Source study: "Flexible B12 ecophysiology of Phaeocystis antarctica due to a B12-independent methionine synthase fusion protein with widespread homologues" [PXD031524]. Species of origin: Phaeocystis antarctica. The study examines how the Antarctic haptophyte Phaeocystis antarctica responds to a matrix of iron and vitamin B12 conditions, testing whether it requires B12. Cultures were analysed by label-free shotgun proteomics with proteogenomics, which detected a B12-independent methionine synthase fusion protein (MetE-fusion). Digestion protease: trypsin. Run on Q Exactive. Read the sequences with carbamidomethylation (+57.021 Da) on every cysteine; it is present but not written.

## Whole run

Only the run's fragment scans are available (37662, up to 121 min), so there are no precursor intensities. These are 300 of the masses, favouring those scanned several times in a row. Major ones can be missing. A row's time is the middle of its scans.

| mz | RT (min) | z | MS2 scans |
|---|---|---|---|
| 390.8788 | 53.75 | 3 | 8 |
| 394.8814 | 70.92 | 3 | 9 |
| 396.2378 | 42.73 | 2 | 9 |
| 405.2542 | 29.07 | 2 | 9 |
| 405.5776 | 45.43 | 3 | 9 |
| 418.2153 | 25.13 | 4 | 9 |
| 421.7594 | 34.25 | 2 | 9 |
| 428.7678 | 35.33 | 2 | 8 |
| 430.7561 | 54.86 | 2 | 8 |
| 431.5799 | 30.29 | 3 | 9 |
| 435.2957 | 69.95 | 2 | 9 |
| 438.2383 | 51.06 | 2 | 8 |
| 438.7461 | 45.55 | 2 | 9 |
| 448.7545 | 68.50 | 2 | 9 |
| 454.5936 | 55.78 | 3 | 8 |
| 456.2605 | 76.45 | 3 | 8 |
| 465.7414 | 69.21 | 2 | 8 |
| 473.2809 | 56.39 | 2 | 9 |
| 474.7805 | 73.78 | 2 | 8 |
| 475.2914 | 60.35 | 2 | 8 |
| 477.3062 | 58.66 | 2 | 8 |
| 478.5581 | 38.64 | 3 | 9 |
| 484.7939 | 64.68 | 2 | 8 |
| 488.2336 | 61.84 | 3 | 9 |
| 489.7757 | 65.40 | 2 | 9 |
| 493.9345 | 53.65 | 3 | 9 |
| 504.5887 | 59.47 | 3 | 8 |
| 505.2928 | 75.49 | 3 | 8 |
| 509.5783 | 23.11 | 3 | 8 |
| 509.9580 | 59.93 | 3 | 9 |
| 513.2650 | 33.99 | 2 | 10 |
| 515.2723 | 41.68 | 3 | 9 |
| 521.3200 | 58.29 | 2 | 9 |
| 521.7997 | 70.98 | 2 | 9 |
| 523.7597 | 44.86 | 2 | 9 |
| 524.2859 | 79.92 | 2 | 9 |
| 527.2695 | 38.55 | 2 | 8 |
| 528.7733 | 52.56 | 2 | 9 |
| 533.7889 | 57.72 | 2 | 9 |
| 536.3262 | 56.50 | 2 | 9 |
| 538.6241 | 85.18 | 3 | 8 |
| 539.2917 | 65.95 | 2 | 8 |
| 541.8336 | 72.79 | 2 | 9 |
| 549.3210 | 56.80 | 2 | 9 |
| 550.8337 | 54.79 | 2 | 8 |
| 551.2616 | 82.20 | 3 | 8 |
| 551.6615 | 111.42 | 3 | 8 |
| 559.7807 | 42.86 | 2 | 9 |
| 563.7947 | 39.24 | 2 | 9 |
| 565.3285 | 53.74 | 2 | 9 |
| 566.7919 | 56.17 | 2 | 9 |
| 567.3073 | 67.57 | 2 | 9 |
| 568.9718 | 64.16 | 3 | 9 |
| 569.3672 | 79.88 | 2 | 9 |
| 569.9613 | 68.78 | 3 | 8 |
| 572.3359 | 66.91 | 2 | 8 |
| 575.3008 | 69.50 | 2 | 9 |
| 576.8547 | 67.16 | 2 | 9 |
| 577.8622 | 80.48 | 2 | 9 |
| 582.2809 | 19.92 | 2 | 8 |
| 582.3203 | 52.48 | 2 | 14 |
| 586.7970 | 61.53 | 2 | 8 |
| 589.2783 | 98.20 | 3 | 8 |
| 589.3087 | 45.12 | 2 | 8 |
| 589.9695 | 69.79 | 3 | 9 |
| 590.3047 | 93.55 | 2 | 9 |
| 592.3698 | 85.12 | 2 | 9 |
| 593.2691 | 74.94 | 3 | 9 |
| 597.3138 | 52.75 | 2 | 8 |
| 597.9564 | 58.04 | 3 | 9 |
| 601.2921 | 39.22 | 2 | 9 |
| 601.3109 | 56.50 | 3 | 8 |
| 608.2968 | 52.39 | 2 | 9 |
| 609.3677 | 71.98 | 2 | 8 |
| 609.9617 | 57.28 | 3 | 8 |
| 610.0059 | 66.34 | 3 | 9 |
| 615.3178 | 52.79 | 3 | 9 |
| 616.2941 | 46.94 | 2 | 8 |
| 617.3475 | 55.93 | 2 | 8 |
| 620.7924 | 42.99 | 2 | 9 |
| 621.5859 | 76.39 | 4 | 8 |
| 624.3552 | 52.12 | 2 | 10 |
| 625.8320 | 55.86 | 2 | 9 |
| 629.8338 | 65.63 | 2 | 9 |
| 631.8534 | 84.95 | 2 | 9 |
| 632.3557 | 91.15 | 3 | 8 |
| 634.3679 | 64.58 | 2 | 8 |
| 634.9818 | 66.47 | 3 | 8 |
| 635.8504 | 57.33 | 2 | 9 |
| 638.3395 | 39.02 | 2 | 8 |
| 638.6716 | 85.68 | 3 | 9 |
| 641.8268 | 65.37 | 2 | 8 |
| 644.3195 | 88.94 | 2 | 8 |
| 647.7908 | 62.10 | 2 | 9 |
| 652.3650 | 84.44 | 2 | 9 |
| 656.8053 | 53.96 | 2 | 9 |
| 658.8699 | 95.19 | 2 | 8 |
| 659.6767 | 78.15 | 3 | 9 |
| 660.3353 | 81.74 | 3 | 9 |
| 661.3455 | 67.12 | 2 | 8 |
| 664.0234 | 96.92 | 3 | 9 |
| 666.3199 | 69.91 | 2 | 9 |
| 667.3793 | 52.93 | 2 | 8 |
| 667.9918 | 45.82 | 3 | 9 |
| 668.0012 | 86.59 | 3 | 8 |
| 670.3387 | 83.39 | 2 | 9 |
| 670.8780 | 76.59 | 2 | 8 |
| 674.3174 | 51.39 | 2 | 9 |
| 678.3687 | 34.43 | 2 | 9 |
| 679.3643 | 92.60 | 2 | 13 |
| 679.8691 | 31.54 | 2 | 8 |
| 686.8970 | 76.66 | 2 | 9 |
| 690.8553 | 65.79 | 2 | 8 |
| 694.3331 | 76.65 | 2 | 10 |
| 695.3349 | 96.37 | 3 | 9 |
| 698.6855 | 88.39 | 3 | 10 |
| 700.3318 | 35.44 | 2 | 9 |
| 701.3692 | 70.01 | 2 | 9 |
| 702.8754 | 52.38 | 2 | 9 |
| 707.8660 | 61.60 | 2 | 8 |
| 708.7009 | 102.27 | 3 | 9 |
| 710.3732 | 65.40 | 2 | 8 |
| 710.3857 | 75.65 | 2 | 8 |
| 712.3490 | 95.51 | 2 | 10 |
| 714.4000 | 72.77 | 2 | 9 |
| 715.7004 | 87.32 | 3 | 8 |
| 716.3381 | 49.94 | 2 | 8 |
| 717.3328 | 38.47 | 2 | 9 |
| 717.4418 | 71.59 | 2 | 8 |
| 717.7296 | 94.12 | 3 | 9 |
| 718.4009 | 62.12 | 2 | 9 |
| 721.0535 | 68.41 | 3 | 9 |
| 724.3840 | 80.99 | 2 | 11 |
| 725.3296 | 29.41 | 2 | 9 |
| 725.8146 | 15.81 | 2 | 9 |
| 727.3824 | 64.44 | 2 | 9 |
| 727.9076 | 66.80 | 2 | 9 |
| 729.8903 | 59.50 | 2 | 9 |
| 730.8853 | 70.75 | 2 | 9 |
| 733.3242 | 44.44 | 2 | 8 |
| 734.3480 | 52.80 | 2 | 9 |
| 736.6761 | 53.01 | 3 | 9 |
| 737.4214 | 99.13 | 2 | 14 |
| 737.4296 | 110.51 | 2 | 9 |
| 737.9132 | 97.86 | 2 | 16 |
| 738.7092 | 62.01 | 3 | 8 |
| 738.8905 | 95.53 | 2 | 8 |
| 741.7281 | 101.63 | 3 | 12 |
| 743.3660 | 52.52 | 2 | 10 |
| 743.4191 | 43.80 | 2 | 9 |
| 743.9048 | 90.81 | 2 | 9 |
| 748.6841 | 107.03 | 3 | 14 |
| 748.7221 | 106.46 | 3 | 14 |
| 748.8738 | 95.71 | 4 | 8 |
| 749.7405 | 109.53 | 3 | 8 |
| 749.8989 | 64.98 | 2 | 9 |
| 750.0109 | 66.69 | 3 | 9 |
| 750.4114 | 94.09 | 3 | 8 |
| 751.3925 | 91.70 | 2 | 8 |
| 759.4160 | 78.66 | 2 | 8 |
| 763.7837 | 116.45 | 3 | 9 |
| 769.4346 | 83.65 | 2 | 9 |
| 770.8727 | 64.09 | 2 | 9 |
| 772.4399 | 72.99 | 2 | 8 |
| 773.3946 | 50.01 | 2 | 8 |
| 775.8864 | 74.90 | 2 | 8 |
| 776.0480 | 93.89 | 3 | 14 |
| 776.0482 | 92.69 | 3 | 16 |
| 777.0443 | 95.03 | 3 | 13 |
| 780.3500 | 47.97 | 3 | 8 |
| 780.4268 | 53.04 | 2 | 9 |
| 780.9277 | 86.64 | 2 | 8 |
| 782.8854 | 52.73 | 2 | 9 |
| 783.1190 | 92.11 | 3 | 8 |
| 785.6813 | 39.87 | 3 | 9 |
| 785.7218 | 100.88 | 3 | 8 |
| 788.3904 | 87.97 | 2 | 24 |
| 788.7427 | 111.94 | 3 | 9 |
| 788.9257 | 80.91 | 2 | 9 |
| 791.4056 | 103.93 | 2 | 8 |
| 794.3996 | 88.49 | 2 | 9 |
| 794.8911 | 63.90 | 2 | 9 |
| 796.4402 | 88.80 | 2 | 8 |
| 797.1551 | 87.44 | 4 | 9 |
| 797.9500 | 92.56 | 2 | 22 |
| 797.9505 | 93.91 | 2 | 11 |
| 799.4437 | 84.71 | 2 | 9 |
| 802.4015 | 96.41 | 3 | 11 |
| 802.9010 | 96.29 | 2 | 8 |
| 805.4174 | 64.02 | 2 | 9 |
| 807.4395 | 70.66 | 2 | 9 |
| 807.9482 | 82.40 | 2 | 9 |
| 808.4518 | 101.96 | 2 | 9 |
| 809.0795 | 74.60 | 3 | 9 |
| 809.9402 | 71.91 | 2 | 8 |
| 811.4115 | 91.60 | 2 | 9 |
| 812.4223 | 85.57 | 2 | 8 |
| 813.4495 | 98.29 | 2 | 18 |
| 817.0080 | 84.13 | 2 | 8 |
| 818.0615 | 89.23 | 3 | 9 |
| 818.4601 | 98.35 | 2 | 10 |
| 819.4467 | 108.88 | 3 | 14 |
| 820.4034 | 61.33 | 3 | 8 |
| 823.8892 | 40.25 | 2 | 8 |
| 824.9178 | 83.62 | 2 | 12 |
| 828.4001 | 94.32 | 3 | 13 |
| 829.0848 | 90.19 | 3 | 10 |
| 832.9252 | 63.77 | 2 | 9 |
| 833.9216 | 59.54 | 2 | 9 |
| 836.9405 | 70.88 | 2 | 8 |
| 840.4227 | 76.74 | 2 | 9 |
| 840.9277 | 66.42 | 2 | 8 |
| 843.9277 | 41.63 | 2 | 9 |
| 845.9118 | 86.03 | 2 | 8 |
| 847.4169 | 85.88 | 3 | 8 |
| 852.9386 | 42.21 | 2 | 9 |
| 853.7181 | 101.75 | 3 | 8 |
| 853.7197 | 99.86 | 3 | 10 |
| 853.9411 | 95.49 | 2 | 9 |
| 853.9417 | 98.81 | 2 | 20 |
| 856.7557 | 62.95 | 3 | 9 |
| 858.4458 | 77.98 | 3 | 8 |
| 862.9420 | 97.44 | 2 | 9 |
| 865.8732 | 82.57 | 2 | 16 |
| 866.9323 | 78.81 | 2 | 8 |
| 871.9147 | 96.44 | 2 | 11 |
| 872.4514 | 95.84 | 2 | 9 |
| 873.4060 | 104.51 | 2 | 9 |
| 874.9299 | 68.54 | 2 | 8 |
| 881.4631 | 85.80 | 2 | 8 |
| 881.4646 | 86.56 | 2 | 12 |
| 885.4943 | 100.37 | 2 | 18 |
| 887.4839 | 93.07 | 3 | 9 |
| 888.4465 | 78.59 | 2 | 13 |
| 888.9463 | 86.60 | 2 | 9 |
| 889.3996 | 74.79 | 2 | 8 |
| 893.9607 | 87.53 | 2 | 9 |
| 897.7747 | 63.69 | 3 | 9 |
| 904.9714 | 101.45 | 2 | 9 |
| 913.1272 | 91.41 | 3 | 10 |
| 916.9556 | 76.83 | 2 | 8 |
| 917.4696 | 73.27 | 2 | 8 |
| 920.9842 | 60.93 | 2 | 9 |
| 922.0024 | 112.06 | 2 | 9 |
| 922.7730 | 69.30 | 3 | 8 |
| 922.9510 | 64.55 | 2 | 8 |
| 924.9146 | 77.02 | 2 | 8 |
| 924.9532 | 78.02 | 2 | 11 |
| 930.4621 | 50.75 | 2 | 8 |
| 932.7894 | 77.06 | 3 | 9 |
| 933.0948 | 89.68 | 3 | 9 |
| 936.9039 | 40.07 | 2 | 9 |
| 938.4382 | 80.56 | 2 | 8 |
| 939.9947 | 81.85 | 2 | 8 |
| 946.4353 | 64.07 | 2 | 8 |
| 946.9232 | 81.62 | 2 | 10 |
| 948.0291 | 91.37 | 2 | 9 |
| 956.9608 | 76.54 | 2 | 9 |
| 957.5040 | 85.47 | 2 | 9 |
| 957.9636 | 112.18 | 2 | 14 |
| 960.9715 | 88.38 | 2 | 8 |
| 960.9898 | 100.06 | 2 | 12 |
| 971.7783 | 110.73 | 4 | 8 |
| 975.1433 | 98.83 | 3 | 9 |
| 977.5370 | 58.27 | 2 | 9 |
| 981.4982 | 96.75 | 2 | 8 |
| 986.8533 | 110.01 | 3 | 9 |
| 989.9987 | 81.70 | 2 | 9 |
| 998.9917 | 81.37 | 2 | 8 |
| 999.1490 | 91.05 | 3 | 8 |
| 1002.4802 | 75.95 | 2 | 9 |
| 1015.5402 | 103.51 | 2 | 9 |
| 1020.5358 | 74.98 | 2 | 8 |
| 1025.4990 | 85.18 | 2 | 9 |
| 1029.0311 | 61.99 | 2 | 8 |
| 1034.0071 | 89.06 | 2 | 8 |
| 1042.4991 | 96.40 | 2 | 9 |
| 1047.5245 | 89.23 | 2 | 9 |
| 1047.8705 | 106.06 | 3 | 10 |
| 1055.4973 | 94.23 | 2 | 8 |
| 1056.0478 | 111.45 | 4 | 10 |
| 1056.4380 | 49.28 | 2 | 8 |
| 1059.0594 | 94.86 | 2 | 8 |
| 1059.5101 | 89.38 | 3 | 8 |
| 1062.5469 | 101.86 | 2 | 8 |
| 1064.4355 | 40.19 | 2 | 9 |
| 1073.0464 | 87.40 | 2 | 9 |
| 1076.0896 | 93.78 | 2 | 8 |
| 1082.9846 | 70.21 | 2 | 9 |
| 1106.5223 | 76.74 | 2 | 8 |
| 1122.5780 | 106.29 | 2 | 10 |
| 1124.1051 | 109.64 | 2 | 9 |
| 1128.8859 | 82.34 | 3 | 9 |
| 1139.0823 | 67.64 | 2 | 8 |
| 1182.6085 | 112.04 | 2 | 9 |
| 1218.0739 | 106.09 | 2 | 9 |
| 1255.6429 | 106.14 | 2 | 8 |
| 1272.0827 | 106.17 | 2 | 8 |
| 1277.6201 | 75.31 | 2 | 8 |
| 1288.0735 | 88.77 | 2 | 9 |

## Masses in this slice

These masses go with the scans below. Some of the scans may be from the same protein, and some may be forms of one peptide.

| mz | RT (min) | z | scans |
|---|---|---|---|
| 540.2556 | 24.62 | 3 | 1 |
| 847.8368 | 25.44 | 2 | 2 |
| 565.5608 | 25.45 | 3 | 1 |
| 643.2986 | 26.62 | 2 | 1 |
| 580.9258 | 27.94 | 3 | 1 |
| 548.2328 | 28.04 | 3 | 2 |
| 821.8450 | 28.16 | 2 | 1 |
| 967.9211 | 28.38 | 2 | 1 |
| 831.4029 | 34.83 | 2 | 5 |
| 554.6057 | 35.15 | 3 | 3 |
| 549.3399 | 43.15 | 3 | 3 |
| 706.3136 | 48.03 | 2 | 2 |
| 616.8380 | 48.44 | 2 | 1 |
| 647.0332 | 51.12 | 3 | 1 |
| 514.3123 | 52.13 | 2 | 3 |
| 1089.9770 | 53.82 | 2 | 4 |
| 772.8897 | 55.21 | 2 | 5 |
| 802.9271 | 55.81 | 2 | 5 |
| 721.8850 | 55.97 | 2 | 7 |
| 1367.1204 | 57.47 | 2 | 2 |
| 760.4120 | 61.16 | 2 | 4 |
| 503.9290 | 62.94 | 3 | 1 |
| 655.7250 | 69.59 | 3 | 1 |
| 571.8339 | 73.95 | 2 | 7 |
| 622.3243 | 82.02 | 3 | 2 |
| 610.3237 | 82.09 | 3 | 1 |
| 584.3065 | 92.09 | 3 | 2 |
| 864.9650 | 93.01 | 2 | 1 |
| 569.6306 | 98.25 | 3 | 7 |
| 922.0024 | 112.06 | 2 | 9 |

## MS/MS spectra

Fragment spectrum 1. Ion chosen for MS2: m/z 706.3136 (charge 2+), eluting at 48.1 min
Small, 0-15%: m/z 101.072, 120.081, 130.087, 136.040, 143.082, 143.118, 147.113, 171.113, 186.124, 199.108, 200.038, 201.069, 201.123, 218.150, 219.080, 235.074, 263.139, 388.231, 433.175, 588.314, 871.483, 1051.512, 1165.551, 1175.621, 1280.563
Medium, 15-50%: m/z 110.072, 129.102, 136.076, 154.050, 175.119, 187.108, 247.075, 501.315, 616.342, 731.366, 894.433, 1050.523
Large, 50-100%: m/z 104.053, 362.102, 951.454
Putative peptide: MDDVGYDDIGGVR
Confidence: very high
From: Vesicle-fusing ATPase (PANT1444_LOCUS8170, A0A7S0HIX5)
Ion assignments: imm M 104.053, imm Y 136.076, IG-CO internal 143.118, IG internal 171.113, y(1) 175.119, a(2) 219.080, b(2) 247.075, b(3) 362.102, y(4) 388.231, y(5) 501.315, y(6) 616.342, y(7) 731.366, y(8) 894.433, y(9) 951.454, y(10) 1050.523, y(11) 1165.551

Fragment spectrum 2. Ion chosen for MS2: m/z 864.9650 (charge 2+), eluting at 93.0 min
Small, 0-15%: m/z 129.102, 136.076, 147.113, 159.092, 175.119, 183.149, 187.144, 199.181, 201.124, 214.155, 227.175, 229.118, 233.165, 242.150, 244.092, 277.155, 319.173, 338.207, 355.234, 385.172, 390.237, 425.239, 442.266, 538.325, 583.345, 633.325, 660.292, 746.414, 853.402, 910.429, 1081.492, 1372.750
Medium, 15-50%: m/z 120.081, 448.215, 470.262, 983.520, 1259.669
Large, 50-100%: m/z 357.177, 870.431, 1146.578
Putative peptide: LDQLIYIPLPDEGSR
Confidence: very high
From: Vesicle-fusing ATPase (PANT1444_LOCUS8170, A0A7S0HIX5)
Ion assignments: imm Y 136.076, y(1) 175.119, LI-CO internal 199.181, a(2) 201.124, QL-CO internal 214.155, LI internal 227.175, b(2) 229.118, QL internal 242.150, DQ internal 244.092, IY internal 277.155, y(3) 319.173, QLI internal 355.234, b(3) 357.177, LIY internal 390.237, a(4) 442.266, y(4) 448.215, b(4) 470.262, b(5) 583.345, y(6) 660.292, b(6) 746.414, y(8)-NH3 853.402, y(8) 870.431, y(9) 983.520, y(10) 1146.578, y(11) 1259.669, y(12) 1372.750

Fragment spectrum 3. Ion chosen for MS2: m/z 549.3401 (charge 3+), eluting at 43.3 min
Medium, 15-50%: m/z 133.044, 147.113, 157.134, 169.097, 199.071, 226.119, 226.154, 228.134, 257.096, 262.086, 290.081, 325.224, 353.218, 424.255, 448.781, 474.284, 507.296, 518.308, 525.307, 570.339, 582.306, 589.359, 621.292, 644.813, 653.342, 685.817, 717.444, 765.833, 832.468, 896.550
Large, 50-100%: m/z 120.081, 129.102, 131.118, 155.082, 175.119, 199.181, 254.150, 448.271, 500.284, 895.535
Putative peptide: LIPGVVATPAVKPQQK
Confidence: low
From: Uncharacterized protein (PANT1444_LOCUS19509, A0A7S0I1X1), if the peptide is right
Ion assignments: y(1)-H2O 129.102, y(1) 147.113, a(2) 199.181, PGV internal 254.150, VKP internal 325.224, PGVV internal 353.218, PGVVA internal 424.255, y(8)²⁺ 448.271, y(4) 500.284, y(10)-H2O²⁺ 525.307, y(8) 895.535

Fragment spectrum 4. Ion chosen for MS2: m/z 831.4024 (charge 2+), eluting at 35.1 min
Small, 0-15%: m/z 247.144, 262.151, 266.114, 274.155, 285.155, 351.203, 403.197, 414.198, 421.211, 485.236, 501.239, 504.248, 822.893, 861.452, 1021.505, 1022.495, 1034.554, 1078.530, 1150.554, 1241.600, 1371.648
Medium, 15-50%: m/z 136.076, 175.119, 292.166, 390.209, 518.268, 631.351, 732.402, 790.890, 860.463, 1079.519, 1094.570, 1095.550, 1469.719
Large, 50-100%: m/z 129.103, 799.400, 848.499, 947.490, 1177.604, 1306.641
Putative peptide: KYEM(+15.99)FSQTLQQSR
Confidence: very high
From: Vesicle-fusing ATPase (PANT1444_LOCUS8170, A0A7S0HIX5)
Ion assignments: imm Y 136.076, y(1) 175.119, y(2) 262.151, b(2)-H2O 274.155, b(2) 292.166, y(3) 390.209, b(3)-H2O 403.197, b(3) 421.211, y(4)-NH3 501.239, b(4)-CH4SO 504.248, y(4) 518.268, y(5) 631.351, y(6) 732.402, prec-CH4SO²⁺ 799.400, prec-NH3²⁺ 822.893, y(7) 860.463, y(8) 947.490, y(9) 1094.570, y(10)-CH4SO 1177.604, y(10) 1241.600, y(11)-CH4SO 1306.641

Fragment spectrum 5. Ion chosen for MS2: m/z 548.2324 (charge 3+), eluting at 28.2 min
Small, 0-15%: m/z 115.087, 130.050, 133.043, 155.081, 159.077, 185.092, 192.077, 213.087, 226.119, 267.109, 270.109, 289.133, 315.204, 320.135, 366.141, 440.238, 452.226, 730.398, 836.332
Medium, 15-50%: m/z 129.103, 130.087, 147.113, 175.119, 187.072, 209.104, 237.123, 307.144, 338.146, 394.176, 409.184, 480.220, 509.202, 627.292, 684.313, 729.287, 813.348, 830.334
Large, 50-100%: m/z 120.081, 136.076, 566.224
Putative peptide: AHEAAFGETYGDSCK
Confidence: very high
From: Uncharacterized protein (PANT1444_LOCUS19509, A0A7S0I1X1)
Ion assignments: imm F 120.081, y(1)-H2O 129.103, y(1)-NH3 130.087, imm C(cam) 133.043, imm Y 136.076, y(1) 147.113, GE-CO internal 159.077, GE internal 187.072, b(2) 209.104, HE internal 267.109, y(2)-H2O 289.133, y(2) 307.144, b(3)-H2O 320.135, b(3) 338.146, y(3) 394.176, b(4) 409.184, a(5) 452.226, b(5) 480.220, y(4) 509.202, y(5) 566.224, b(6) 627.292, b(7) 684.313, y(6) 729.287, b(8) 813.348, y(7) 830.334

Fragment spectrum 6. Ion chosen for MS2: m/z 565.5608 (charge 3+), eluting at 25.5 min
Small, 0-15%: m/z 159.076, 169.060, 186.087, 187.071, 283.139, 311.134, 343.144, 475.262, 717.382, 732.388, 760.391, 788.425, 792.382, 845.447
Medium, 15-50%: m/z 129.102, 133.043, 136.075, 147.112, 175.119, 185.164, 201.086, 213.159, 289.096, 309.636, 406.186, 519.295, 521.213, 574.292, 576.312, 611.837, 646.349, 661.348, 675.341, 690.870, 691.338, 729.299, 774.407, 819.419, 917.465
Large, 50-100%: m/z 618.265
Putative peptide: CSICGAANDQPDACR
Confidence: high
From: Uncharacterized protein (PANT1444_LOCUS10501, A0A7S0ELY3)
Ion assignments: a(1) 133.043, y(1) 175.119, CGA internal 289.096, y(5)²⁺ 309.636, b(3)-H2O 343.144, y(3) 406.186, y(4) 521.213, y(5) 618.265, y(6)-NH3 729.299

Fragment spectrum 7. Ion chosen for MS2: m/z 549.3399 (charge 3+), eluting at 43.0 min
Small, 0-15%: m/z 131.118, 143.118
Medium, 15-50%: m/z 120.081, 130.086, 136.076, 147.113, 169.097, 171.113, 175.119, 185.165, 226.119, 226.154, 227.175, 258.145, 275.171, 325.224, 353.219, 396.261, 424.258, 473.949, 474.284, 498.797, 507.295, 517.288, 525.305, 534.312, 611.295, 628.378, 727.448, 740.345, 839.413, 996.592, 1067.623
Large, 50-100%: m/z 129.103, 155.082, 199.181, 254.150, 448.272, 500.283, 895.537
Putative peptide: LIPGVVATPAVKPQQK
Confidence: very high
From: Uncharacterized protein (PANT1444_LOCUS19509, A0A7S0I1X1)
Ion assignments: y(1)-H2O 129.103, y(1)-NH3 130.086, VA-CO internal 143.118, y(1) 147.113, PG internal 155.082, PA internal 169.097, VA internal 171.113, a(2) 199.181, PQ internal 226.119, KP internal 226.154, b(2) 227.175, PGV internal 254.150, y(2)-NH3 258.145, y(2) 275.171, VKP internal 325.224, PGVV internal 353.219, PAVK internal 396.261, PGVVA internal 424.258, y(8)²⁺ 448.272, y(14)³⁺ 473.949, y(9)²⁺ 498.797, y(4) 500.283, y(10)-H2O²⁺ 525.305, y(10)²⁺ 534.312, y(5) 628.378, y(6) 727.448, y(8) 895.537, y(9) 996.592, y(10) 1067.623

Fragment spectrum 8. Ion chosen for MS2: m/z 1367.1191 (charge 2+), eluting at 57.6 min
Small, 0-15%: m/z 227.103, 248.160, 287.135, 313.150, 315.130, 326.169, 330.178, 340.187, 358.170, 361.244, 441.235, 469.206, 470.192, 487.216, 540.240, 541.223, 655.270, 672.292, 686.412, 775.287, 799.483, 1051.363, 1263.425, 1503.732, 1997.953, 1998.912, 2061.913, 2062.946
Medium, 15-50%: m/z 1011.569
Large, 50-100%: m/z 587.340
Putative peptide: TANAEANPNAM(+15.99)ETDEM(+15.99)PDLVPEITK
Confidence: high
From: Vesicle-fusing ATPase (PANT1444_LOCUS8170, A0A7S0HIX5)
Ion assignments: PE internal 227.103, y(2) 248.160, b(3) 287.135, NAE internal 315.130, PDL internal 326.169, a(4) 330.178, PEI internal 340.187, b(4) 358.170, y(3) 361.244, PEIT internal 441.235, b(5)-H2O 469.206, b(5)-NH3 470.192, b(5) 487.216, b(6)-H2O 540.240, b(6)-NH3 541.223, y(5) 587.340, b(7)-NH3 655.270, b(7) 672.292, y(6) 686.412, y(7) 799.483, y(9) 1011.569, y(13) 1503.732, y(18) 2061.913

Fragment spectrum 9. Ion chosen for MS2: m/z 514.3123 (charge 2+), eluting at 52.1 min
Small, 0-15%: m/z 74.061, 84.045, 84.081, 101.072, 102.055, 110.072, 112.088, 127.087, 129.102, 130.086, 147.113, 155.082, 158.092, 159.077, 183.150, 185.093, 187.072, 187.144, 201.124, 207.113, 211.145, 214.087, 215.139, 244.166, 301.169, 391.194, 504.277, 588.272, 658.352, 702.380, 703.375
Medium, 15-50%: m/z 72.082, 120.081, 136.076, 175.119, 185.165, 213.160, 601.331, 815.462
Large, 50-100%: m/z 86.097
Putative peptide: LVITPLTDR
Confidence: very high
From: Dynein heavy chain hydrolytic ATP-binding dynein motor region domain-containing protein (PANT1444_LOCUS13069, A0A7S0EVB3)
Ion assignments: imm V 72.082, imm T 74.061, imm L/I 86.097, imm R-NH3 112.088, y(1)-NH3 158.092, y(1) 175.119, PL-CO internal 183.150, a(2) 185.165, IT-CO internal 187.144, PL internal 211.145, b(2) 213.160, IT internal 215.139, y(5)²⁺ 301.169, y(3) 391.194, y(4) 504.277, y(5) 601.331, y(6) 702.380, y(7) 815.462

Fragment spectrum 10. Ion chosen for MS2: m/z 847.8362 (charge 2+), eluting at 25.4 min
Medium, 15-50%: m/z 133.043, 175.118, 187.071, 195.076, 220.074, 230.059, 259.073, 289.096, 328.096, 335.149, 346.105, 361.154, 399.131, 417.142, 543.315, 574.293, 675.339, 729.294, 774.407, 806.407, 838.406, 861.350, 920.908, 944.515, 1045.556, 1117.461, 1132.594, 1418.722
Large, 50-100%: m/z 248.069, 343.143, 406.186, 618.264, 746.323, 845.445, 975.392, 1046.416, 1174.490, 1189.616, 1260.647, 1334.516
Same neutral mass as scan 6, in a different charge state and at about the same time. Shared peaks include scan 6's y(1), y(3) and y(5).
Putative peptide: CSICGAANDQPDACR
Confidence: very high
From: Uncharacterized protein (PANT1444_LOCUS10501, A0A7S0ELY3)
Ion assignments: a(1) 133.043, y(1) 175.118, DA internal 187.071, a(2) 220.074, b(2)-H2O 230.059, b(2) 248.069, CGA internal 289.096, y(2) 335.149, b(3)-H2O 343.143, b(3) 361.154, y(3) 406.186, y(5) 618.264, y(6)-NH3 729.294, y(6) 746.323, y(7) 861.350, y(8) 975.392, y(10) 1117.461, y(11) 1174.490, y(12) 1334.516

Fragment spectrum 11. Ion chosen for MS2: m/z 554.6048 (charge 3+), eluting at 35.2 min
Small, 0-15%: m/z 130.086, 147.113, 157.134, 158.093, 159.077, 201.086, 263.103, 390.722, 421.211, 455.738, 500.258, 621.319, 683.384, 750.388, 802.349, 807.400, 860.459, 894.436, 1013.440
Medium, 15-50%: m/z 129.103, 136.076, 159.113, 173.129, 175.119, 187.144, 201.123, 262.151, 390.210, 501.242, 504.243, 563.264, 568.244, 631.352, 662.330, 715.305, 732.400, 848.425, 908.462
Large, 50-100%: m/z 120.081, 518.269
The same neutral mass as scan 4, in a different charge state and at about the same time. Recurring here: scan 4's b(3), y(1), y(2), y(3), y(4), y(5), y(6) and y(7).
Putative peptide: KYEM(+15.99)FSQTLQQSR
Confidence: very high
From: Vesicle-fusing ATPase (PANT1444_LOCUS8170, A0A7S0HIX5)
Ion assignments: imm F 120.081, imm Y 136.076, y(1)-NH3 158.093, y(1) 175.119, y(2) 262.151, y(3) 390.210, b(3) 421.211, y(4)-H2O 500.258, y(4)-NH3 501.242, b(4)-CH4SO 504.243, y(4) 518.269, b(4) 568.244, y(5) 631.352, y(6) 732.400, b(6) 802.349, y(7) 860.459, b(8)-H2O 1013.440

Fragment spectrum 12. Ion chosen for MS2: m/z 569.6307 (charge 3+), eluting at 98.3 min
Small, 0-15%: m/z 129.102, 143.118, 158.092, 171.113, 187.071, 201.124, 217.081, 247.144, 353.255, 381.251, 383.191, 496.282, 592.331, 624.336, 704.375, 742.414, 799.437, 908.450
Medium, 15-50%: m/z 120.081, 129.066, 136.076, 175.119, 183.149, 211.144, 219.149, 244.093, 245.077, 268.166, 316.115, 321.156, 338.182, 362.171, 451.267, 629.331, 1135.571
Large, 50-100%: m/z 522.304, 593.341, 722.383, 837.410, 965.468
Putative peptide: none found

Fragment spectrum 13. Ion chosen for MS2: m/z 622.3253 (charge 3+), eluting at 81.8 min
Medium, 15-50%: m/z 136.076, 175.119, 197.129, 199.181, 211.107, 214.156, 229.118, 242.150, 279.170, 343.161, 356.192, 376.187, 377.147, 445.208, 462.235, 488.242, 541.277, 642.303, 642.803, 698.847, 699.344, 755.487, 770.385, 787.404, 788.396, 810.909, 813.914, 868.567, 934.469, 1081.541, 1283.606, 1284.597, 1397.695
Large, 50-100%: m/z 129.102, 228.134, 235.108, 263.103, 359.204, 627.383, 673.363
Putative peptide: VQQLLSDFFNGKEPSR
Confidence: very high
From: Heat shock protein 70 (PANT1444_LOCUS8553, A0A7S0HIU1)
Ion assignments: y(1) 175.119, b(2)-NH3 211.107, b(2) 228.134, b(3) 356.192, y(3) 359.204, y(4) 488.242, y(9)²⁺ 541.277, y(11)²⁺ 642.303, y(11)²⁺ iso1 642.803, y(6) 673.363, y(12)²⁺ 698.847, y(7)-NH3 770.385, y(7) 787.404, y(14)-NH3²⁺ 810.909, y(8) 934.469, y(9) 1081.541, y(11) 1283.606

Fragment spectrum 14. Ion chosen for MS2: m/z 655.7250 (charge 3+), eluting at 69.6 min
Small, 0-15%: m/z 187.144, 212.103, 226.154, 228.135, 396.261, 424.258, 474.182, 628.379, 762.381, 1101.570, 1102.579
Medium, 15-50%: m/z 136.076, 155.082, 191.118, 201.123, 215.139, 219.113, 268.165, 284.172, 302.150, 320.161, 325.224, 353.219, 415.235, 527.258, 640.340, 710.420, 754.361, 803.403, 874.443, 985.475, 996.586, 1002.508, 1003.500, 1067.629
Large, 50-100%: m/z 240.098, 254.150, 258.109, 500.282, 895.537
Relative to scan 7, this peptide measures about 319.16 Da heavier. Recurring here: scan 7's y(4), y(5), y(8), y(9) and y(10).
Putative peptide: FATLIPGVVATPAVKPQQK
Confidence: high
From: Uncharacterized protein (PANT1444_LOCUS19509, A0A7S0I1X1)
Ion assignments: a(2) 191.118, b(2) 219.113, PGV internal 254.150, IPG internal 268.165, b(3)-H2O 302.150, b(3) 320.161, VKP internal 325.224, PGVV internal 353.219, PAVK internal 396.261, b(4)-H2O 415.235, PGVVA internal 424.258, y(4) 500.282, y(5) 628.379, y(14)²⁺ 710.420, y(8) 895.537, y(9) 996.586, y(10) 1067.629

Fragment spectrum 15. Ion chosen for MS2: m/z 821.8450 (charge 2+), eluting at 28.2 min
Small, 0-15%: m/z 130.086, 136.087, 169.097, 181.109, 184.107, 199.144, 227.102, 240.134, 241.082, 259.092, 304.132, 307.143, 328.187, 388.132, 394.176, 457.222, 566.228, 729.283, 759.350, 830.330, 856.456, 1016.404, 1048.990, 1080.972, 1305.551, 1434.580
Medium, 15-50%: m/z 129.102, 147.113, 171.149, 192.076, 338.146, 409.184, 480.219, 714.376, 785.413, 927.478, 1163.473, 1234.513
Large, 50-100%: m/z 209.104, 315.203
Same neutral mass as scan 5, at another charge and at about the same time. Recurring here: that scan's b(4), b(5), y(1), y(2), y(3), y(5), y(6) and y(7).
Putative peptide: AHEAAFGETYGDSCK
Confidence: very high
From: Uncharacterized protein (PANT1444_LOCUS19509, A0A7S0I1X1)
Ion assignments: y(1)-H2O 129.102, y(1)-NH3 130.086, y(1) 147.113, a(2) 181.109, b(2) 209.104, y(2) 307.143, b(3) 338.146, y(3) 394.176, b(4) 409.184, b(5) 480.219, y(5) 566.228, y(6) 729.283, y(7) 830.330, y(9) 1016.404, y(10) 1163.473, y(11) 1234.513, y(12) 1305.551, y(13) 1434.580

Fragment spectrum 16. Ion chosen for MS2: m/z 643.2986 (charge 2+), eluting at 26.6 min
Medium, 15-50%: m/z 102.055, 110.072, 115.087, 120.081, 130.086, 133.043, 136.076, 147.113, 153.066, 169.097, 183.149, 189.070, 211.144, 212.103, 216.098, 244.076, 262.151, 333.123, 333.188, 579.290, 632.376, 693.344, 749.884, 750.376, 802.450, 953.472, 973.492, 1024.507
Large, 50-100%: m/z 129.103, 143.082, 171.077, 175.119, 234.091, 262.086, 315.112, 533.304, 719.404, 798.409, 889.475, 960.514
Putative peptide: CTASM(+15.99)SVSLASR
Confidence: very high
From: Uncharacterized protein (PANT1444_LOCUS10501, A0A7S0ELY3)
Ion assignments: a(1) 133.043, y(1) 175.119, a(2) 234.091, b(2)-H2O 244.076, b(2) 262.086, y(2) 262.151, b(3)-H2O 315.112, b(3) 333.123, y(3) 333.188, y(5) 533.304, y(6) 632.376, y(7) 719.404, y(9)-CH4SO 889.475, y(9) 953.472, y(10)-CH4SO 960.514, y(10) 1024.507

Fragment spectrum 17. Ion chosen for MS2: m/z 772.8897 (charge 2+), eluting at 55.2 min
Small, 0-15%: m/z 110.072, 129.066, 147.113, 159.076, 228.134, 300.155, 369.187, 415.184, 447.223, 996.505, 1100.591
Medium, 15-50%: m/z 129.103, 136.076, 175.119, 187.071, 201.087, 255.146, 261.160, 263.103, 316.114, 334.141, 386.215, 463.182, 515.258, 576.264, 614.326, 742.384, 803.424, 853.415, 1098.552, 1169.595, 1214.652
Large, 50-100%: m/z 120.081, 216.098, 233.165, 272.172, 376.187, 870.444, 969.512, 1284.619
Putative peptide: LGEFN(+0.98)LSGIPPM(+15.99)PR
Confidence: very low
Runners-up: LGEFN(+0.98)LSGIPP(+15.99)MPR (very low); LGEFN(+0.98)LSGIP(+15.99)PMPR (very low)
Positional isomers that this scan does not fully resolve.
From: Heat shock protein 70 (PANT1444_LOCUS8553, A0A7S0HIU1), if the peptide is right
Ion assignments (best match): imm F 120.081, y(1) 175.119, y(2)-NH3 255.146, y(2) 272.172, b(3) 300.155, GEF internal 334.141, FN(+0.98)L internal 376.187, b(4) 447.223, y(8)-NH3 853.415, y(8) 870.444, y(10) 1098.552

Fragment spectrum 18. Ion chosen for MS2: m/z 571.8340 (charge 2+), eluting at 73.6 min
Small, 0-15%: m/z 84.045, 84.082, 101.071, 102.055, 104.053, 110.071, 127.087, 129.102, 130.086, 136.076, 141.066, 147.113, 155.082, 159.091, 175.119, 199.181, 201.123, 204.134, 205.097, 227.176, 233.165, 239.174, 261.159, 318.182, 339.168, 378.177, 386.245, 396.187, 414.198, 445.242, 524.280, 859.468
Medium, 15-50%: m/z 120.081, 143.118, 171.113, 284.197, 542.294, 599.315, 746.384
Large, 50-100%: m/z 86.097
Putative peptide: GILLFGPPGSGK
Confidence: very high
From: Vesicle-fusing ATPase (PANT1444_LOCUS8170, A0A7S0HIX5)
Ion assignments: imm K-NH3 84.082, imm L/I 86.097, imm F 120.081, GP-CO internal 127.087, y(1)-H2O 129.102, y(1)-NH3 130.086, a(2) 143.118, y(1) 147.113, GP internal 155.082, b(2) 171.113, IL-CO internal 199.181, y(2) 204.134, FG internal 205.097, IL internal 227.176, LF-CO internal 233.165, LF internal 261.159, b(3) 284.197, LFG internal 318.182, PPGS internal 339.168, PPGSG internal 396.187, y(5) 445.242, y(6)-H2O 524.280, y(6) 542.294, y(7) 599.315, y(8) 746.384, y(9) 859.468

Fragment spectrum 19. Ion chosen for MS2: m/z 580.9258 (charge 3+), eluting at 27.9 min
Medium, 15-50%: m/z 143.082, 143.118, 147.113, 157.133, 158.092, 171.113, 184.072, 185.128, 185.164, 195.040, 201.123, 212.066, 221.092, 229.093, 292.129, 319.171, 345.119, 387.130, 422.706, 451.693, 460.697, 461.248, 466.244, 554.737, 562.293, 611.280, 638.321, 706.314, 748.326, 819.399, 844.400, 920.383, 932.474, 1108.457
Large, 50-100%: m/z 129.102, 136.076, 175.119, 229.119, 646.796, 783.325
Putative peptide: NNGYAISTHSDDQYR
Confidence: very high
From: 2-oxoisovalerate dehydrogenase subunit alpha (PANT1444_LOCUS19062, A0A7S0I0S7)
Ion assignments: imm Y 136.076, AI-CO internal 157.133, y(1)-NH3 158.092, y(1) 175.119, AI internal 185.128, IS internal 201.123, b(2)-NH3 212.066, GY internal 221.092, b(2) 229.093, QY internal 292.129, y(7)-H2O²⁺ 451.693, y(7)²⁺ 460.697, y(3) 466.244, y(9)²⁺ 554.737, y(10)²⁺ 611.280, y(11)²⁺ 646.796, y(13)-NH3²⁺ 748.326, y(6) 783.325, y(7) 920.383, y(9) 1108.457

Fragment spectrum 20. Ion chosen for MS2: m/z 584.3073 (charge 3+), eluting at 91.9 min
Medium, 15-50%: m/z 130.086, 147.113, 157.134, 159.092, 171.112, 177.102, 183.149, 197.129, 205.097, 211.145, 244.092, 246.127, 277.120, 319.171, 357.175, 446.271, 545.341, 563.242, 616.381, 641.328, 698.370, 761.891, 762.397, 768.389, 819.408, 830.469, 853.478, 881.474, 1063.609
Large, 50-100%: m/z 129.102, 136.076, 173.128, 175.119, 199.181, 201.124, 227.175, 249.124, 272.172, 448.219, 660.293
Putative peptide: no peptide assigned

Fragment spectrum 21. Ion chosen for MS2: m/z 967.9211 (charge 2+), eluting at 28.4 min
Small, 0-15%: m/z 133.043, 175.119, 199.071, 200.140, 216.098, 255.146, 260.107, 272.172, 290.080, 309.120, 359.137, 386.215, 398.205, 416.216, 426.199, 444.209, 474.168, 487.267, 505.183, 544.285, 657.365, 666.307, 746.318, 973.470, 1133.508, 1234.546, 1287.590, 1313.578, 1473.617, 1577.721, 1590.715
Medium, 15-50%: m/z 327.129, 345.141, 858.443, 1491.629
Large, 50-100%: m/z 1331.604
Putative peptide: ESQVCPTCDSNLGTNPR
Confidence: very high
From: RING-type domain-containing protein (PANT1444_LOCUS15012, A0A7S0EYT2)
Ion assignments: imm C(cam) 133.043, y(1) 175.119, b(2)-H2O 199.071, SQ internal 216.098, y(2)-NH3 255.146, VC internal 260.107, y(2) 272.172, b(3)-H2O 327.129, b(3) 345.141, CPT internal 359.137, y(3) 386.215, a(4) 416.216, b(4)-H2O 426.199, b(4) 444.209, PTCD internal 474.168, y(4) 487.267, y(5) 544.285, y(6) 657.365, y(12)²⁺ 666.307, y(13)²⁺ 746.318, y(8) 858.443, y(9) 973.470, y(10) 1133.508, y(11) 1234.546, y(12)-H2O 1313.578, y(12) 1331.604, y(13)-H2O 1473.617, y(13) 1491.629, y(14) 1590.715

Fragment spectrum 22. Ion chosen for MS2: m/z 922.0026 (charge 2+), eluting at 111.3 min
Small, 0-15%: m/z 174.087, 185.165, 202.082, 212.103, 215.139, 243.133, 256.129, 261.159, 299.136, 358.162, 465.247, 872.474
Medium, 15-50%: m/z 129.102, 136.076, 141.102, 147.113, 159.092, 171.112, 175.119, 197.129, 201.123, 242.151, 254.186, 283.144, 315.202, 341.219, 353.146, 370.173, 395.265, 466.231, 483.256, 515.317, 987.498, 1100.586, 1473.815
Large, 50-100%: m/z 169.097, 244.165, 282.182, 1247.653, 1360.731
Putative peptide: NSPAIIFIDEIDSIAPK
Confidence: very high
From: Vesicle-fusing ATPase (PANT1444_LOCUS8170, A0A7S0HIX5)
Ion assignments: y(1)-H2O 129.102, PA-CO internal 141.102, y(1) 147.113, PA internal 169.097, a(2) 174.087, SI internal 201.123, b(2) 202.082, EI-CO internal 215.139, EI internal 243.133, y(2) 244.165, SPA internal 256.129, IF internal 261.159, PAI internal 282.182, b(3) 299.136, y(3) 315.202, b(4)-NH3 353.146, IDE internal 358.162, b(4) 370.173, PAII internal 395.265, b(5)-H2O 465.247, b(5)-NH3 466.231, b(5) 483.256, y(5) 515.317, y(8) 872.474, y(9) 987.498, y(10) 1100.586, y(11) 1247.653, y(12) 1360.731, y(13) 1473.815

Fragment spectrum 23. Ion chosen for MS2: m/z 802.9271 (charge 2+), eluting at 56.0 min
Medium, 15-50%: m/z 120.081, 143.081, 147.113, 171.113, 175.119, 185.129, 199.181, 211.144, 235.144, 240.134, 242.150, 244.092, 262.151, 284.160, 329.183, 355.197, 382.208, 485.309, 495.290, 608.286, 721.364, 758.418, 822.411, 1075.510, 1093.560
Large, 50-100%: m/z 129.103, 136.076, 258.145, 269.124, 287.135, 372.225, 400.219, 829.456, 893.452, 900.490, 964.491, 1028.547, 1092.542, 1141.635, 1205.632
Putative peptide: AASGILQAATLM(+15.99)QASR
Confidence: very high
From: Uncharacterized protein (PANT1444_LOCUS19509, A0A7S0I1X1)
Ion assignments: b(2) 143.081, GI internal 171.113, y(1) 175.119, SGI-H2O internal 240.134, LQ internal 242.150, SGI internal 258.145, y(2) 262.151, b(4)-H2O 269.124, b(4) 287.135, ASGI internal 329.183, a(5) 372.225, b(5)-H2O 382.208, b(5) 400.219, b(6)-H2O 495.290, y(5) 608.286, y(6) 721.364, y(7)-CH4SO 758.418, y(7) 822.411, y(8)-CH4SO 829.456, y(8) 893.452, y(9)-CH4SO 900.490, y(9) 964.491, y(10)-CH4SO 1028.547, y(10)-NH3 1075.510, y(10) 1092.542, y(11)-CH4SO 1141.635, y(11) 1205.632

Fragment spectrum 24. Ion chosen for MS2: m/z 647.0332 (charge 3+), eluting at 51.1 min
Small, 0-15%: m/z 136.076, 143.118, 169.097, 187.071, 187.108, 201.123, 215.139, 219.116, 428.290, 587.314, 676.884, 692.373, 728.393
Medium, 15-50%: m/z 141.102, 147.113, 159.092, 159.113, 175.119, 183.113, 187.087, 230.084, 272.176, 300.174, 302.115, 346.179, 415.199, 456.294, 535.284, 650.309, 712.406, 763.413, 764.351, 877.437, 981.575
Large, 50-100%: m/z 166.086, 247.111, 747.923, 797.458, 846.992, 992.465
Putative peptide: unassigned

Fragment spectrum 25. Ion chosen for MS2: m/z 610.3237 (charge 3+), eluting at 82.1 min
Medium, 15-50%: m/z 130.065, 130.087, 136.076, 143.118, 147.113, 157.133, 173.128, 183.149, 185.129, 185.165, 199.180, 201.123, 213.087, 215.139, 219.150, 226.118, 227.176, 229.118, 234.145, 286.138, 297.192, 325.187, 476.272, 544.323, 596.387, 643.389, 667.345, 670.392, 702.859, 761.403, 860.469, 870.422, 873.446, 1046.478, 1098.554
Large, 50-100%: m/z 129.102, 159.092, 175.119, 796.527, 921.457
Putative peptide: EGTKPDLEVVDAVLESK
Confidence: high
From: Pentatricopeptide repeat-containing protein-mitochondrial domain-containing protein (PANT1444_LOCUS21113, A0A7S0I5D6)
Ion assignments: y(1)-H2O 129.102, y(1)-NH3 130.087, y(1) 147.113, y(2) 234.145, y(4) 476.272, y(7) 761.403, y(8) 860.469, b(8) 870.422

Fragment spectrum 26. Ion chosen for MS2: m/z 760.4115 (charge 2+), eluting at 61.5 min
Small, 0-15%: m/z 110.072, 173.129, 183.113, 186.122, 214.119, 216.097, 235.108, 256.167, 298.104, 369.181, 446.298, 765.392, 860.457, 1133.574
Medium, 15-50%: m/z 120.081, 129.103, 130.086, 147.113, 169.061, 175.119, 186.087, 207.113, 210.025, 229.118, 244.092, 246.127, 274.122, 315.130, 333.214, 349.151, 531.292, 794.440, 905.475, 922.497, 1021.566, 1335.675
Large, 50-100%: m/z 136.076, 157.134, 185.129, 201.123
Putative peptide: AIANEVQSNFISVK
Confidence: very high
From: Vesicle-fusing ATPase (PANT1444_LOCUS8170, A0A7S0HIX5)
Ion assignments: imm F 120.081, y(1)-H2O 129.103, y(1)-NH3 130.086, y(1) 147.113, a(2) 157.134, IS-CO internal 173.129, IS-H2O internal 183.113, b(2) 185.129, AN internal 186.087, IS internal 201.123, QS internal 216.097, EV internal 229.118, NE internal 244.092, b(3) 256.167, ANE internal 315.130, y(3) 333.214, SNF internal 349.151, y(4) 446.298, y(7) 794.440, y(8)-NH3 905.475, y(8) 922.497, y(9) 1021.566, y(10)-NH3 1133.574

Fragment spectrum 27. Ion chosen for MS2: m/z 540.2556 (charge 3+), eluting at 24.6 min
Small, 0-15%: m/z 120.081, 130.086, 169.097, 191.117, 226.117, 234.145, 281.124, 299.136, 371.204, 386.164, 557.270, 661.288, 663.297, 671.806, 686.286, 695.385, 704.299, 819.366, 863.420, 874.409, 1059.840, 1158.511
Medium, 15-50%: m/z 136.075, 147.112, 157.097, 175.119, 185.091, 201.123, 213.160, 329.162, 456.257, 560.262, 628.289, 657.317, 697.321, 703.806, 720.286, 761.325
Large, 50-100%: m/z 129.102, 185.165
Putative peptide: LVSPNSM(+15.99)IGM(+15.99)GEHSK
Confidence: high
From: Vesicle-fusing ATPase (PANT1444_LOCUS13043, A0A7S0EUD4)
Ion assignments: y(1)-H2O 129.102, y(1)-NH3 130.086, y(1) 147.112, a(2) 185.165, b(2) 213.160, y(2) 234.145, SPN-H2O internal 281.124, SPN internal 299.136, y(3) 371.204, y(5) 557.270, y(13)-CH4SO²⁺ 671.806, y(6)-H2O 686.286, y(7)-CH4SO 697.321, y(13)²⁺ 703.806, y(6) 704.299, y(7) 761.325, y(8) 874.409

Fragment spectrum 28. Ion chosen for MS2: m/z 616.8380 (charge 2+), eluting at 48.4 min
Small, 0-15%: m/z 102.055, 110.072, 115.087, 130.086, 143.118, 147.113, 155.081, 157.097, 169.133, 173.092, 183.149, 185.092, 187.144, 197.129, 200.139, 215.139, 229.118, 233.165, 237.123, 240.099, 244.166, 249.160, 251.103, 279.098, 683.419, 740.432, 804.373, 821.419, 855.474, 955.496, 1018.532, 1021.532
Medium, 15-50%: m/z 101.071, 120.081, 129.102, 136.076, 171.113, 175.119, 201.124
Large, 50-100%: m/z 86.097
Putative peptide: LTYDGPLAVQR
Confidence: very high
From: protein disulfide-isomerase (PANT1444_LOCUS3123, A0A7S0H903)
Ion assignments: imm L/I 86.097, imm Q 101.071, imm Y 136.076, AV-CO internal 143.118, GP internal 155.081, AV internal 171.113, y(1) 175.119, a(2) 187.144, b(2)-H2O 197.129, b(2) 215.139, YD-CO internal 251.103, YD internal 279.098, y(6) 683.419, y(8) 855.474, y(9) 1018.532

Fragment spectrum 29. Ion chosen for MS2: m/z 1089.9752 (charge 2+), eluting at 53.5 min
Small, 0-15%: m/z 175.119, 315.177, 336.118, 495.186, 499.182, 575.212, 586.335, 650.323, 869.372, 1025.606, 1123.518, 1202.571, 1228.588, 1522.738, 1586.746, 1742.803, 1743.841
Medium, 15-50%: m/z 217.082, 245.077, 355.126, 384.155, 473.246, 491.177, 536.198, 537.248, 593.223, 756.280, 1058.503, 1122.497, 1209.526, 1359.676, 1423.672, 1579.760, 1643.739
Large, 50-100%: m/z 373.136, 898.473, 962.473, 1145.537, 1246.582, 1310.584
Putative peptide: DEQYGYITSCPTNLGTGM(+15.99)R
Confidence: very high
From: Phosphagen kinase C-terminal domain-containing protein (PANT1444_LOCUS3469, A0A6T7PQ97)
Ion assignments: y(1) 175.119, a(2) 217.082, b(2) 245.077, y(3)-CH4SO 315.177, b(3)-H2O 355.126, b(3) 373.136, YGY internal 384.155, y(5)-CH4SO 473.246, b(4) 536.198, y(5) 537.248, b(5)-H2O 575.212, y(6)-CH4SO 586.335, b(5) 593.223, y(6) 650.323, b(6) 756.280, b(7) 869.372, y(9)-CH4SO 898.473, y(9) 962.473, y(10)-CH4SO 1058.503, y(10) 1122.497, y(11)-CH4SO 1145.537, y(11) 1209.526, y(12)-CH4SO 1246.582, y(12) 1310.584, y(13)-CH4SO 1359.676, y(13) 1423.672, y(14)-CH4SO 1522.738, y(15)-CH4SO 1579.760, y(14) 1586.746, y(15) 1643.739

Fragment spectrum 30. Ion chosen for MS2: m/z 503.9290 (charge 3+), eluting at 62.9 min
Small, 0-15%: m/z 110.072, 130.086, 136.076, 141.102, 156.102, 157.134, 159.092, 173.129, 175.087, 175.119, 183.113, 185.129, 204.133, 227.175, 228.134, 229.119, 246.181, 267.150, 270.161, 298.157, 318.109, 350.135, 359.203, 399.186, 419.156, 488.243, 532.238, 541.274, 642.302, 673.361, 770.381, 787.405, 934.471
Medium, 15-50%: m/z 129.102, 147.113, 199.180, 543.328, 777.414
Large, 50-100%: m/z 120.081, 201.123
Against scan 13, this peptide measures about 355.19 Da lighter. Shared peaks include scan 13's y(1), y(3), y(4), y(6), y(7), y(8), y(9)²⁺ and y(11)²⁺.
Putative peptide: LLSDFFNGKEPSR
Confidence: very high
From: Heat shock protein 70 (PANT1444_LOCUS8553, A0A7S0HIU1)
Ion assignments: imm F 120.081, y(1) 175.119, a(2) 199.180, b(2) 227.175, SDF internal 350.135, y(3) 359.203, y(4) 488.243, y(9)²⁺ 541.274, y(11)²⁺ 642.302, y(6) 673.361, y(7)-NH3 770.381, y(7) 787.405, y(8) 934.471

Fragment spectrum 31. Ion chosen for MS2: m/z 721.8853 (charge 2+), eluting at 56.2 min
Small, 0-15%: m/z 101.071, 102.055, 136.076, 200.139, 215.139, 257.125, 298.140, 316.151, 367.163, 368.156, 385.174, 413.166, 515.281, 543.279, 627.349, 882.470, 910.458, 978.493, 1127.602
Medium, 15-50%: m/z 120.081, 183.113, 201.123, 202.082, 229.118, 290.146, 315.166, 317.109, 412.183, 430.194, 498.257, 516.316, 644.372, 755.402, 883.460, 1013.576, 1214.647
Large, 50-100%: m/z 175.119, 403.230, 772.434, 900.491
Putative peptide: LDSNLQQQILDR
Confidence: very high
From: ATP synthase CF0 B subunit (atpF, G9FIC4)
Ion assignments: imm Q 101.071, y(1) 175.119, a(2) 201.123, SN internal 202.082, b(2) 229.118, QQ internal 257.125, y(2) 290.146, b(3)-H2O 298.140, SNL internal 315.166, b(3) 316.151, DSN internal 317.109, y(3) 403.230, b(4)-H2O 412.183, b(4)-NH3 413.166, b(4) 430.194, a(5) 515.281, y(4) 516.316, b(5) 543.279, y(5)-NH3 627.349, y(5) 644.372, y(6)-NH3 755.402, y(6) 772.434, y(7)-NH3 883.460, y(7) 900.491, y(8) 1013.576, y(10) 1214.647

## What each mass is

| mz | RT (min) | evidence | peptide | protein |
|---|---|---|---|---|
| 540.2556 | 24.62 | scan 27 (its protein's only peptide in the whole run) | LVSPNSM(+15.99)IGM(+15.99)GEHSK | Vesicle-fusing ATPase (A0A7S0EUD4) (rests on one peptide) |
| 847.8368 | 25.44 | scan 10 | CSICGAANDQPDACR | Uncharacterized protein (A0A7S0ELY3) |
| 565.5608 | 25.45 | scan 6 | CSICGAANDQPDACR | Uncharacterized protein (A0A7S0ELY3) |
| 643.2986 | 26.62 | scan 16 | CTASM(+15.99)SVSLASR | Uncharacterized protein (A0A7S0ELY3) |
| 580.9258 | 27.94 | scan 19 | NNGYAISTHSDDQYR | 2-oxoisovalerate dehydrogenase subunit alpha (A0A7S0I0S7) |
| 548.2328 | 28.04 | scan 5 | AHEAAFGETYGDSCK | Uncharacterized protein (A0A7S0I1X1) |
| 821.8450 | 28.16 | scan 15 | AHEAAFGETYGDSCK | Uncharacterized protein (A0A7S0I1X1) |
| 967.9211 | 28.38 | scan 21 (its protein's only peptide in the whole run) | ESQVCPTCDSNLGTNPR | RING-type domain-containing protein (A0A7S0EYT2) (rests on one peptide) |
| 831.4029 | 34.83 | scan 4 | KYEM(+15.99)FSQTLQQSR | Vesicle-fusing ATPase (A0A7S0HIX5) |
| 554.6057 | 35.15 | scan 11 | KYEM(+15.99)FSQTLQQSR | Vesicle-fusing ATPase (A0A7S0HIX5) |
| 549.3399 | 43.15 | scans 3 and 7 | LIPGVVATPAVKPQQK | Uncharacterized protein (A0A7S0I1X1) |
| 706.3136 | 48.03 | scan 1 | MDDVGYDDIGGVR | Vesicle-fusing ATPase (A0A7S0HIX5) |
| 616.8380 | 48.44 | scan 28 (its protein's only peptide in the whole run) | LTYDGPLAVQR | protein disulfide-isomerase (A0A7S0H903) (rests on one peptide) |
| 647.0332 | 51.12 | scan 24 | not assigned | - |
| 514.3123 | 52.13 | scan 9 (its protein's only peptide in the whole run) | LVITPLTDR | Dynein heavy chain hydrolytic ATP-binding dynein motor region domain-containing protein (A0A7S0EVB3) (rests on one peptide) |
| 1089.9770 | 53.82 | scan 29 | DEQYGYITSCPTNLGTGM(+15.99)R | Phosphagen kinase C-terminal domain-containing protein (A0A6T7PQ97) |
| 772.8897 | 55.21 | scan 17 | LGEFN(+0.98)LSGIPPM(+15.99)PR (only a guess) | Heat shock protein 70 (A0A7S0HIU1), if the peptide is right |
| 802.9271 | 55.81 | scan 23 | AASGILQAATLM(+15.99)QASR | Uncharacterized protein (A0A7S0I1X1) |
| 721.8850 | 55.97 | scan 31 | LDSNLQQQILDR | atpF |
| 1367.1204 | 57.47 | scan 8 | TANAEANPNAM(+15.99)ETDEM(+15.99)PDLVPEITK | Vesicle-fusing ATPase (A0A7S0HIX5) |
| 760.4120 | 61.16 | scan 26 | AIANEVQSNFISVK | Vesicle-fusing ATPase (A0A7S0HIX5) |
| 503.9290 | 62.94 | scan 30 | LLSDFFNGKEPSR | Heat shock protein 70 (A0A7S0HIU1) |
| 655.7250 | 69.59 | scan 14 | FATLIPGVVATPAVKPQQK | Uncharacterized protein (A0A7S0I1X1) |
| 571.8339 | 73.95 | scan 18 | GILLFGPPGSGK | Vesicle-fusing ATPase (A0A7S0HIX5) |
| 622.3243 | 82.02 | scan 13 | VQQLLSDFFNGKEPSR | Heat shock protein 70 (A0A7S0HIU1) |
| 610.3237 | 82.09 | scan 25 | EGTKPDLEVVDAVLESK | Pentatricopeptide repeat-containing protein-mitochondrial domain-containing protein (A0A7S0I5D6) |
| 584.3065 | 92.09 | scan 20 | not assigned | - |
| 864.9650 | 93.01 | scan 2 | LDQLIYIPLPDEGSR | Vesicle-fusing ATPase (A0A7S0HIX5) |
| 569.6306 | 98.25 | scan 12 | not assigned | - |
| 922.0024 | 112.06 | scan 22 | NSPAIIFIDEIDSIAPK | Vesicle-fusing ATPase (A0A7S0HIX5) |

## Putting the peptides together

- Scans 1, 2, 4, 8, 11, 18, 22 and 26: 7 peptides of Vesicle-fusing ATPase (PANT1444_LOCUS8170, A0A7S0HIX5). These scans cover residues 191-203, 233-244, 289-305, 523-536, 631-645, 706-730 and 751-763 of its 808 residues.
- Scans 5, 7, 14, 15 and 23: 4 peptides of Uncharacterized protein (PANT1444_LOCUS19509, A0A7S0I1X1). These scans cover residues 80-94, 401-416 and 430-448 of its 462 residues. Scan 3 may belong here too.
- Scans 6, 10 and 16: 2 peptides of Uncharacterized protein (PANT1444_LOCUS10501, A0A7S0ELY3). These scans cover residues 104-130 of its 212 residues.
- Scans 13 and 30: 2 peptides of Heat shock protein 70 (PANT1444_LOCUS8553, A0A7S0HIU1). These scans cover residues 63-78 of its 223 residues. Scan 17 may belong here too.